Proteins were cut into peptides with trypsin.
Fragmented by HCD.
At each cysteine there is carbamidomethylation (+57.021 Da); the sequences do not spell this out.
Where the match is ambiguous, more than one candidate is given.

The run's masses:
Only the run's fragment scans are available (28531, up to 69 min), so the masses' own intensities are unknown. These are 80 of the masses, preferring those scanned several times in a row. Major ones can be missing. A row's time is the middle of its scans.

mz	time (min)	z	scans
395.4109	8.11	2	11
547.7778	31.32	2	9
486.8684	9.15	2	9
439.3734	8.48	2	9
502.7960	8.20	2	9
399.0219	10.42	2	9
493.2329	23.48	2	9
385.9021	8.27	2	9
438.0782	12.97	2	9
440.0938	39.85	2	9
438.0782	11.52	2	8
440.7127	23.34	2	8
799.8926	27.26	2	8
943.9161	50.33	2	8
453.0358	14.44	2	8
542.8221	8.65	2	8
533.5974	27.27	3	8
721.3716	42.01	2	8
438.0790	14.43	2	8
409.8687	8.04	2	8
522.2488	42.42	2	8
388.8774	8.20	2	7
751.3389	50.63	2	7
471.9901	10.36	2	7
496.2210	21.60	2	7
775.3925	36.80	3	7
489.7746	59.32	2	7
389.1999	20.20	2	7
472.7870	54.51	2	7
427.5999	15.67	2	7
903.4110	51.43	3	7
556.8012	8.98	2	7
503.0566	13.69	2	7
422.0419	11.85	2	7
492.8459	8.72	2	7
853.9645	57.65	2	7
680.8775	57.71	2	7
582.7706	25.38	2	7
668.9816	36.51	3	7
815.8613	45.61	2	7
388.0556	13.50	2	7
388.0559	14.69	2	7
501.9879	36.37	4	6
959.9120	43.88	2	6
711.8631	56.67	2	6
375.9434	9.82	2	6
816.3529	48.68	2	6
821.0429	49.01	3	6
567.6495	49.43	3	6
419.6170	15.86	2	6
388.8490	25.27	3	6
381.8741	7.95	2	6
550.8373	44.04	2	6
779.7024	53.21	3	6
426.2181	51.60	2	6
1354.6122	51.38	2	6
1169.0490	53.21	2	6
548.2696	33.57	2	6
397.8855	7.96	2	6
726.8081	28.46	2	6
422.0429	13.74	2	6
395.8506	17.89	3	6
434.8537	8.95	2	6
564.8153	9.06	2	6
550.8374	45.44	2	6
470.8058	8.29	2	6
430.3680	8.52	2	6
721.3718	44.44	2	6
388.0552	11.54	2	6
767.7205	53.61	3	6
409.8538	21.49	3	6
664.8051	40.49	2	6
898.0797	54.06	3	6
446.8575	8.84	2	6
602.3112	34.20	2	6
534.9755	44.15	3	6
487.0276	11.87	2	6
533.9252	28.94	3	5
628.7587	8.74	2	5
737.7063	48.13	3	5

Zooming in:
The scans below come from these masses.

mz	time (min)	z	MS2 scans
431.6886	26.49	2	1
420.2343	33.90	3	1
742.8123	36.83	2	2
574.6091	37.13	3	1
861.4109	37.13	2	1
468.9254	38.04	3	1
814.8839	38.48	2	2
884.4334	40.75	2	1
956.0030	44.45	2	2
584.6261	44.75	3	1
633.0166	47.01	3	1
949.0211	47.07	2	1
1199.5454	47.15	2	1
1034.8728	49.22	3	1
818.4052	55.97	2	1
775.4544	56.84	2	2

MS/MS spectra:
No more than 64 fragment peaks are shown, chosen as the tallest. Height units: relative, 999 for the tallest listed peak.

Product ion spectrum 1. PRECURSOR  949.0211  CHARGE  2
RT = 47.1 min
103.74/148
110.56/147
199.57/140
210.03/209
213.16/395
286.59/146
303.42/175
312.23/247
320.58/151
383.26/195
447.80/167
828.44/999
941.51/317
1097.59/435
Peak labels: b2 213.16; b3 312.23; b4 383.26; y7 828.44; y8 941.51; y10 1097.59
Interpretation: VIVAMERGVIPGNLHYK picked at isotope +1
How sure: 50%
Lower-ranked matches: VIVAMERGVIPGN(deam)LHYK (prob. 30%)
The 1 Da shift has two readings: isotope or deamidation.

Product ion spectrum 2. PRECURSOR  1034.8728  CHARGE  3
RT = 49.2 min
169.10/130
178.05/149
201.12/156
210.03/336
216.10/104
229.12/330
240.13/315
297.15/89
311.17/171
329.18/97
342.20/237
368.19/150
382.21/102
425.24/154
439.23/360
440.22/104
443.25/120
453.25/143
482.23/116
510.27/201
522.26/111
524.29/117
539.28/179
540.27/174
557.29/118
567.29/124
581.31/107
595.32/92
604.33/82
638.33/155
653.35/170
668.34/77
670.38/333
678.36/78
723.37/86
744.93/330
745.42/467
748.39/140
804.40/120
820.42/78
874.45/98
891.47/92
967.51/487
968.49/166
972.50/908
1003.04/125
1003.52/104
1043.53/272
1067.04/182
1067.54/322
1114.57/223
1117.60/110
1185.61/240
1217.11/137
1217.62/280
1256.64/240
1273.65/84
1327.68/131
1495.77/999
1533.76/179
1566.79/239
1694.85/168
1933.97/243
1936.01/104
Peak labels: internal AP 169.10; a2 201.12; internal TN 216.10; b2 229.12; internal AAP 240.13; internal GAAP 297.15; internal AAPA 311.17; internal ITN 329.18; b3 342.20; internal PAAGA 368.19; internal PAAAA 382.21; b4-H2O 425.24; internal PAAGAA 439.23; b4 443.25; internal PAAAAA 453.25; b5-H2O 539.28; b5-NH3 540.27; b5 557.29; y5 604.33; b6-NH3 653.35; b6 670.38; y16 2+ 748.39; y7 804.40; y20-H2O 2+ 874.45; y22 2+ 967.51; y9 972.50; y23 2+ 1003.04; y10 1043.53; y25 2+ 1067.04; y25 2+ isotope 1067.54; y11 1114.57; y12 1185.61; y29 2+ 1217.11; y29 2+ isotope 1217.62; y13 1256.64; y30 2+ 1273.65; y14 1327.68; y16 1495.77; y17 1566.79; y19 1694.85; y22 1933.97
Interpretation: DLITNIGSGVGAAPAAGAAPAAAAAAPAAEAKEEK
How sure: 99%

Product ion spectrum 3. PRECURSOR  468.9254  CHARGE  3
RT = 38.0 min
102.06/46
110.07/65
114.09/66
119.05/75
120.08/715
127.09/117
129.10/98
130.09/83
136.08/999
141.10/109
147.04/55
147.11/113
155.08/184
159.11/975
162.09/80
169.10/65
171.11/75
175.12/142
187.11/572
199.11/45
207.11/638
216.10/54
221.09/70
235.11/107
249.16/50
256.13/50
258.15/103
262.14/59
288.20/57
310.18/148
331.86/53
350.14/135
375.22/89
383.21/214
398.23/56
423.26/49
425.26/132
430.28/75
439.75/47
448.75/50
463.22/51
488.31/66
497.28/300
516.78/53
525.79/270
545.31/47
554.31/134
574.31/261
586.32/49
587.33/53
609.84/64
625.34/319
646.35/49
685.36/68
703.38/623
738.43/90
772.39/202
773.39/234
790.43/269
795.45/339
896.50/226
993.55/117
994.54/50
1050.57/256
Peak labels: imm. E 102.06; imm. H 110.07; internal PG-CO 127.09; internal PG 155.08; a2 159.11; b2-H2O 169.10; internal VA 171.11; y1 175.12; b2 187.11; internal PT 199.11; internal GPT 256.13; b3 258.15; y2 288.20; y11 3+ 383.21; y3 425.26; y8-H2O 2+ 439.75; y8 2+ 448.75; y9 2+ 497.28; y10-H2O 2+ 516.78; y10 2+ 525.79; y4 554.31; y11 2+ 574.31; y12 2+ 609.84; y5 625.34; y6 738.43; y7 795.45; y8 896.50; y9 993.55; y10 1050.57
Interpretation: SVAPGPTGLAEHLR
How sure: 99%
Further peaks fit a co-eluting peptide: YGEYLYK, 2+, precursor 468.23. Ions: y1 147.11; b2 221.09; y2 310.18; b3 350.14; y3 423.26; y4 586.32; y6 772.39

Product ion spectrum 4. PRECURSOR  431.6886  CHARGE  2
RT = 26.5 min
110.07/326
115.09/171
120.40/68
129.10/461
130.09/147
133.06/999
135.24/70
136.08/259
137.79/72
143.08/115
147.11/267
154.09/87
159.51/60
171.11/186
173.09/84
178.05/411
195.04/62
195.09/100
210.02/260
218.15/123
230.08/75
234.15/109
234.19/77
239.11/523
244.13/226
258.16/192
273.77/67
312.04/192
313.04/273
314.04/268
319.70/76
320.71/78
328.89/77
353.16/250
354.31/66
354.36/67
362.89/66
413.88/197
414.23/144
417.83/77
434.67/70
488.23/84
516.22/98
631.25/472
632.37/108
Peak labels: imm. H 110.07; y1 133.06; imm. Y 136.08; b2 239.11; b3 353.16; a4 488.23; b4 516.22; b5 631.25
Interpretation: THNYDVN
How sure: 95%

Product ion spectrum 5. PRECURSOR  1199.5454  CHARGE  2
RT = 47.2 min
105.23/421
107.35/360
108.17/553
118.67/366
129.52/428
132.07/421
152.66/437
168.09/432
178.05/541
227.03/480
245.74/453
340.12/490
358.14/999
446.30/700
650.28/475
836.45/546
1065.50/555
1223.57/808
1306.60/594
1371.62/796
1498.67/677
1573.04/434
Peak labels: b4-H2O 340.12; b4 358.14; y4 446.30; y7 836.45; y9 1065.50; y11 1223.57; y13 1498.67
Interpretation: ANGDIGSADVQM(ox)SADNENFSVLK
How sure: 90%

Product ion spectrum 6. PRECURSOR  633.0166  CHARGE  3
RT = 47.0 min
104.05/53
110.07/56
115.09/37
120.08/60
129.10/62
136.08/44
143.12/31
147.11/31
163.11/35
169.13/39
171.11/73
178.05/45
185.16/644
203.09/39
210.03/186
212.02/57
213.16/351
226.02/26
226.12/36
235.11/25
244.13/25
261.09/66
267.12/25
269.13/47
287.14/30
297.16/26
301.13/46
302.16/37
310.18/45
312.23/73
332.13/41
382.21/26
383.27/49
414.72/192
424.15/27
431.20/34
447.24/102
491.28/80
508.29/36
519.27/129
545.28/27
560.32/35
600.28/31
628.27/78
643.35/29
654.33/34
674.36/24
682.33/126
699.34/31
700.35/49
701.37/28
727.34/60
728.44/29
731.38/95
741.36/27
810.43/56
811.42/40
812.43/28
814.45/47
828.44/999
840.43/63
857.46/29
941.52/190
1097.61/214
Peak labels: imm. M 104.05; imm. H 110.07; y1-H2O 129.10; imm. Y 136.08; internal VA-CO 143.12; y1 147.11; internal VA 171.11; a2 185.16; internal AM 203.09; b2 213.16; internal ME 261.09; internal PGN 269.13; internal HY 301.13; internal VAM 302.16; y2 310.18; b3 312.23; internal AME 332.13; internal IPGN 382.21; b4 383.27; y7 2+ 414.72; internal VAME 431.20; y3 447.24; internal PGNLH 519.27; y4 560.32; b6 643.35; y5 674.36; internal PGNLHY 682.33; y6 731.38; y7-NH3 811.42; y7 828.44; y8 941.52; y10 1097.61
Interpretation: VIVAMERGVIPGNLHYK picked at isotope +1
How sure: 90%

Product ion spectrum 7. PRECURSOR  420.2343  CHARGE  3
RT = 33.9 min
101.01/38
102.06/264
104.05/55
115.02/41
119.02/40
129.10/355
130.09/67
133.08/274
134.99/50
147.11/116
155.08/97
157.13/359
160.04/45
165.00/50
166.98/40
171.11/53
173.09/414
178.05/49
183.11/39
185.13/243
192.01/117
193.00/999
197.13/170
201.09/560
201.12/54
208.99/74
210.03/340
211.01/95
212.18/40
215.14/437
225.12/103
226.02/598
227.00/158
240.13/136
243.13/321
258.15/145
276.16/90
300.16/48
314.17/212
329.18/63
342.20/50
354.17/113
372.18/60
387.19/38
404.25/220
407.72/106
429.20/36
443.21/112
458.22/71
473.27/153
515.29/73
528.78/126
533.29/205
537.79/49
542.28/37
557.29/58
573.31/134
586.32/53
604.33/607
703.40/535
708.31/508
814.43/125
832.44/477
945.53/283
Peak labels: imm. E 102.06; y1-H2O 129.10; y1-NH3 130.09; y1 147.11; a2 157.13; b2 185.13; y2-H2O 258.15; y2 276.16; internal EVA 300.16; b3 314.17; internal AEK 329.18; internal LEV 342.20; internal ELE-H2O 354.17; internal ELE 372.18; internal EKE 387.19; y3 404.25; y7-H2O 2+ 407.72; internal EVAE 429.20; internal AELE 443.21; internal AEKE 458.22; y8 2+ 473.27; y4-H2O 515.29; y9-H2O 2+ 528.78; y4 533.29; y9 2+ 537.79; y10 2+ 573.31; y5-H2O 586.32; y5 604.33; y6 703.40; y7-H2O 814.43; y7 832.44; y8 945.53
Interpretation: IAELEVAEKEK
How sure: 99%

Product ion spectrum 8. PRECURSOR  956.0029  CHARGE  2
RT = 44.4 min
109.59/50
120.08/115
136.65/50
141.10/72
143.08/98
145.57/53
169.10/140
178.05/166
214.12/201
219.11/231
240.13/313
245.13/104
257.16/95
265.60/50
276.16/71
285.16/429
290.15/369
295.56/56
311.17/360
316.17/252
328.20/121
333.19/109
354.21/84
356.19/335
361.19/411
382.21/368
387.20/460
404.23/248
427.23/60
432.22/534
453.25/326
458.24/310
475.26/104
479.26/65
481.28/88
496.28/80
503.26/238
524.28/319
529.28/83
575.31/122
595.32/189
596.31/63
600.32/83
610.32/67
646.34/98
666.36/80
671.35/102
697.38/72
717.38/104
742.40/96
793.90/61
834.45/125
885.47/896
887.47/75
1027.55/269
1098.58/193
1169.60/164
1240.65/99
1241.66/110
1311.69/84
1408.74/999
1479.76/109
Peak labels: imm. F 120.08; internal AP-CO 141.10; internal AA 143.08; internal AP 169.10; internal AAA 214.12; b2 219.11; internal AAP 240.13; y2 276.16; internal AAAA 285.16; b3 290.15; internal AAAP 311.17; a4 333.19; b4 361.19; internal PAAAA 382.21; a5 404.23; b5 432.22; internal PAAAAA 453.25; a6 475.26; internal PAAAAV 481.28; b6 503.26; y5 575.31; b7 600.32; y6 646.34; b8 671.35; y7 717.38; b9 742.40; y9 885.47; y11 1027.55; y12 1098.58; y14 1240.65; y14 isotope 1241.66; y15 1311.69; y16 1408.74
Interpretation: FAAAAAPAAAAAAPAAAAVEEK
How sure: 99%

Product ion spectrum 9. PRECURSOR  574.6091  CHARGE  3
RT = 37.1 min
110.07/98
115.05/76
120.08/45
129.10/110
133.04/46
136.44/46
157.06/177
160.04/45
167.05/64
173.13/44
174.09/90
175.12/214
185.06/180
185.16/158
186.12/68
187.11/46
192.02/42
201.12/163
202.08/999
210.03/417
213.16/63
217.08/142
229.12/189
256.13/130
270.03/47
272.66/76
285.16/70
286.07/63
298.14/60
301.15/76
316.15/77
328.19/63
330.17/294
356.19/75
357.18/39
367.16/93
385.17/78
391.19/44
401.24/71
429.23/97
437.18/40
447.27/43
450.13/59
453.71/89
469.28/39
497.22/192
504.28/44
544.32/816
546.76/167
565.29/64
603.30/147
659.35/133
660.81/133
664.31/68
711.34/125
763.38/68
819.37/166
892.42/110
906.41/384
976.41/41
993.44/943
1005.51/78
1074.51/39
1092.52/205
Peak labels: imm. C(cam) 133.04; internal VT-CO 173.13; a2 174.09; y1 175.12; b2-NH3 185.06; internal LV-CO 185.16; internal GK 186.12; internal VS 187.11; internal VT 201.12; b2 202.08; internal LV 213.16; internal TD 217.08; internal DL 229.12; y5 2+ 272.66; internal VTD-H2O 298.14; b3 301.15; internal VTD 316.15; internal DLV 328.19; internal TDL 330.17; b4-NH3 385.17; internal VTDL 429.23; y4 447.27; internal SSCD 450.13; y8 2+ 453.71; y9 2+ 497.22; y5 544.32; y10 2+ 546.76; y11 2+ 603.30; y6 659.35; y12 2+ 660.81; y13 2+ 711.34; y7 819.37; y8 906.41; y9-NH3 976.41; y9 993.44; y10-H2O 1074.51; y10 1092.52
Interpretation: SNVTDLVSSCDPSGKR
How sure: 99%

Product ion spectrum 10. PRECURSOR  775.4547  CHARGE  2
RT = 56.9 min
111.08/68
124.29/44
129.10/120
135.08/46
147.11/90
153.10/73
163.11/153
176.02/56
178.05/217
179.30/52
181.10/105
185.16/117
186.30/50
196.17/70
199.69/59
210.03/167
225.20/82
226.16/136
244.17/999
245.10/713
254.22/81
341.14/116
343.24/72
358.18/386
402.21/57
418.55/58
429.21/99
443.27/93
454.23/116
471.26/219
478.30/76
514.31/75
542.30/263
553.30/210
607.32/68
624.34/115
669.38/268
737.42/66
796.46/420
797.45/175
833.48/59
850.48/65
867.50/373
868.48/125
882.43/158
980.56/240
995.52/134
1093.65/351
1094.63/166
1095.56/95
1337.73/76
Peak labels: y1-H2O 129.10; y1 147.11; a2 185.16; y2-H2O 226.16; y2 244.17; internal PEN 341.14; y3 343.24; internal PM(ox)L 358.18; internal PENL 454.23; internal PM(ox)LL 471.26; internal PENLV 553.30; y12 2+ 669.38; y7 796.46; b8-H2O 833.48; y8 867.50; b9 980.56; y10 1093.65; y12 1337.73
Interpretation: LVPM(ox)LLAPENLVPK
How sure: 99%

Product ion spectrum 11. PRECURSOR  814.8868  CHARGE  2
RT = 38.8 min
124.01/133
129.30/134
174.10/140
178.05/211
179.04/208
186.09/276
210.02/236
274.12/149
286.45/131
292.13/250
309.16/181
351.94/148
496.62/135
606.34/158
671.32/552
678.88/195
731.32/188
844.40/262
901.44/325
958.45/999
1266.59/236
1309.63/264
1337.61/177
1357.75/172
Peak labels: internal NA 186.09; y2-H2O 274.12; y2 292.13; internal PPN 309.16; y6 671.32; b6 731.32; b7 844.40; b8 901.44; b9 958.45; b12 1266.59; b13 1337.61
Interpretation: RQQSACIGGPPNACL
How sure: 90%

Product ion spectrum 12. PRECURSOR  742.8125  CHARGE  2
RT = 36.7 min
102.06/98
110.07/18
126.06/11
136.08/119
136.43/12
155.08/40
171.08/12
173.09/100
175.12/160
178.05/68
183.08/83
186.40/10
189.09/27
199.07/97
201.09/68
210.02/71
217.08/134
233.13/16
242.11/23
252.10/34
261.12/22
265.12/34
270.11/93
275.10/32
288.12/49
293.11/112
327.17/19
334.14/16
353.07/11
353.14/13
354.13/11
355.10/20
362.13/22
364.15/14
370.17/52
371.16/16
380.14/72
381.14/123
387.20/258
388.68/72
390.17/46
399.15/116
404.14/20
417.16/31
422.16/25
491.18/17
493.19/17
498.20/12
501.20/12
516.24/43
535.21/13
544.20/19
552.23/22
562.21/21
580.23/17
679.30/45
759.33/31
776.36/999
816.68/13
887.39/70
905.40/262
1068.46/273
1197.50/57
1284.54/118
Peak labels: a1 102.06; imm. Y 136.08; a2 173.09; y1 175.12; b2-H2O 183.08; internal SE-CO 189.09; internal SE-H2O 199.07; b2 201.09; internal SE 217.08; internal PY-CO 233.13; internal PY 261.12; internal EY-CO 265.12; b3-H2O 270.11; internal EY-H2O 275.10; b3 288.12; internal EY 293.11; internal SEY-H2O 362.13; y3-NH3 370.17; internal SEY 380.14; y3 387.20; y6 2+ 388.68; internal YEP 390.17; b4-H2O 399.15; internal EYE-H2O 404.14; b4 417.16; internal EYE 422.16; y4 516.24; a5 552.23; b5-H2O 562.21; b5 580.23; y5 679.30; y6-NH3 759.33; y6 776.36; y7-H2O 887.39; y7 905.40; y8 1068.46; y9 1197.50; y10 1284.54
Interpretation: EASEYEPYEPDR
How sure: 99%

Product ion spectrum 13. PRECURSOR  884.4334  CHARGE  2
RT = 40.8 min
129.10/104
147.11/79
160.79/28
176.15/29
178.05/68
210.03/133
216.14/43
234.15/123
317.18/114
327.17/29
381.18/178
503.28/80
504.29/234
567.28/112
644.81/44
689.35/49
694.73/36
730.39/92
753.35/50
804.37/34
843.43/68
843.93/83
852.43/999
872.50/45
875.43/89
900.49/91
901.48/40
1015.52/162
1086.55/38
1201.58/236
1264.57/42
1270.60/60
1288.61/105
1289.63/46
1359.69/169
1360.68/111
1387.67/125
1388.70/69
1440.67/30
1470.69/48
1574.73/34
Peak labels: y1-H2O 129.10; y1 147.11; y2-H2O 216.14; y2 234.15; y3-CH4SO 317.18; y3 381.18; y5-CH4SO 503.28; b4 504.29; y5 567.28; b12 2+ 644.81; y7-CH4SO 689.35; b6 730.39; y7 753.35; y8-CH4SO 804.37; p-CH4SO 2+ 852.43; a8 872.50; p-H2O 2+ 875.43; b8 900.49; b9 1015.52; b10 1086.55; b11 1201.58; y12 1264.57; b12-H2O 1270.60; b12 1288.61; a13 1359.69; b13 1387.67
Interpretation: RYALPEGIDADSVM(ox)SK
How sure: 99%

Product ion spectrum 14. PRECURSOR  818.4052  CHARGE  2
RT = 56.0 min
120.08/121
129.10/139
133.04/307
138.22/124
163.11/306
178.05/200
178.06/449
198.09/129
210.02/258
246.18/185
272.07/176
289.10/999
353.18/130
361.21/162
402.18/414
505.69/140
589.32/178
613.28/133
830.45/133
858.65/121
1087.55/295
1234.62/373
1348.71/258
Peak labels: imm. F 120.08; y1-H2O 129.10; a1 133.04; y2 246.18; b2-NH3 272.07; b2 289.10; y3 361.21; b3 402.18; y5 589.32; y10 1234.62
Interpretation: CQLFEQLQDLDVK
How sure: 99%

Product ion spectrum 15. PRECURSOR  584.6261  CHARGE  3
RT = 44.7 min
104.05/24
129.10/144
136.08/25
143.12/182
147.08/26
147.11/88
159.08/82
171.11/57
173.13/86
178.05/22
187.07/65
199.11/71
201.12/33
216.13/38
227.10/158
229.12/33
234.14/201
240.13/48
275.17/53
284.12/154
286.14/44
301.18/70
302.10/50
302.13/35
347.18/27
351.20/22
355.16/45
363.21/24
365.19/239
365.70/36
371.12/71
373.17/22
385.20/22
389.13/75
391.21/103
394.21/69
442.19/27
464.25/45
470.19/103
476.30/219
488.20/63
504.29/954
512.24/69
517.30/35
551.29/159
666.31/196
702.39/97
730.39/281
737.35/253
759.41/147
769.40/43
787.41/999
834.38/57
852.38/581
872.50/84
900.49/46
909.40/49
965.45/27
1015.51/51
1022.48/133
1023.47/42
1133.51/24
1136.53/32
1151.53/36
Against scan 13, this peptide measures about 16.00 Da lighter. Recurring here: that scan's b4, b6, b8, y1 and y2. Moved by the same mass: that scan's y3 to 365.19, y5 to 551.29, y7 to 737.35.
Peak labels: imm. M 104.05; y1-H2O 129.10; imm. Y 136.08; internal GI-CO 143.12; y1 147.11; internal EG-CO 159.08; internal GI 171.11; internal EG 187.07; internal PE-CO 199.11; internal ID-CO 201.12; y2-H2O 216.13; internal PE 227.10; internal ID 229.12; y2 234.14; internal PEG 284.12; internal GID 286.14; b5 2+ 301.18; internal DAD 302.10; internal DSV 302.13; y3-H2O 347.18; a3 363.21; y3 365.19; b6 2+ 365.70; internal ADSV 373.17; b7-H2O 2+ 385.20; internal DADS 389.13; b3 391.21; b7 2+ 394.21; y4 464.25; a4 476.30; b4 504.29; internal PEGID 512.24; y5 551.29; y6 666.31; a6 702.39; b6 730.39; y7 737.35; a7 759.41; b7-H2O 769.40; b7 787.41; y8 852.38; a8 872.50; b8 900.49; y10 1022.48; y11-H2O 1133.51; y11 1151.53
Interpretation: RYALPEGIDADSVMSK
How sure: 99%

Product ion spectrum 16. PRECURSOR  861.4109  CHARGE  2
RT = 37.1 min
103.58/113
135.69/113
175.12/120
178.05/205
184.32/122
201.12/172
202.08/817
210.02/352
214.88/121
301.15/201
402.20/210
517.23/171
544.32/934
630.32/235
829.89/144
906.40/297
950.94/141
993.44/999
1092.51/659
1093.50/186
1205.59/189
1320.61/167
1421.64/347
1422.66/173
The same neutral mass as scan 9, in a different charge state and at about the same time. Shared peaks include scan 9's b2, b3, y1, y5, y8, y9 and y10.
Peak labels: y1 175.12; internal VT 201.12; b2 202.08; b3 301.15; b4 402.20; b5 517.23; y5 544.32; b6 630.32; y8 906.40; y9 993.44; y10 1092.51; y11 1205.59; y12 1320.61
Interpretation: SNVTDLVSSCDPSGKR
How sure: 99%

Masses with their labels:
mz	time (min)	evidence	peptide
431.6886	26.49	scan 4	THNYDVN
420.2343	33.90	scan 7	IAELEVAEKEK
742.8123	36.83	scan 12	EASEYEPYEPDR
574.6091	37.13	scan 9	SNVTDLVSSCDPSGKR
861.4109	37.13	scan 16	SNVTDLVSSCDPSGKR
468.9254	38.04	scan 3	SVAPGPTGLAEHLR
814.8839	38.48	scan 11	RQQSACIGGPPNACL
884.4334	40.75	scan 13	RYALPEGIDADSVM(ox)SK
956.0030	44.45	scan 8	FAAAAAPAAAAAAPAAAAVEEK
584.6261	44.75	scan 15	RYALPEGIDADSVMSK
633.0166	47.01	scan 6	VIVAMERGVIPGNLHYK picked at isotope +1
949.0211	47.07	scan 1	VIVAMERGVIPGNLHYK picked at isotope +1 (uncertain)
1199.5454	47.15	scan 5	ANGDIGSADVQM(ox)SADNENFSVLK
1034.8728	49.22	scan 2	DLITNIGSGVGAAPAAGAAPAAAAAAPAAEAKEEK
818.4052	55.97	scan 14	CQLFEQLQDLDVK
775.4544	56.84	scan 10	LVPM(ox)LLAPENLVPK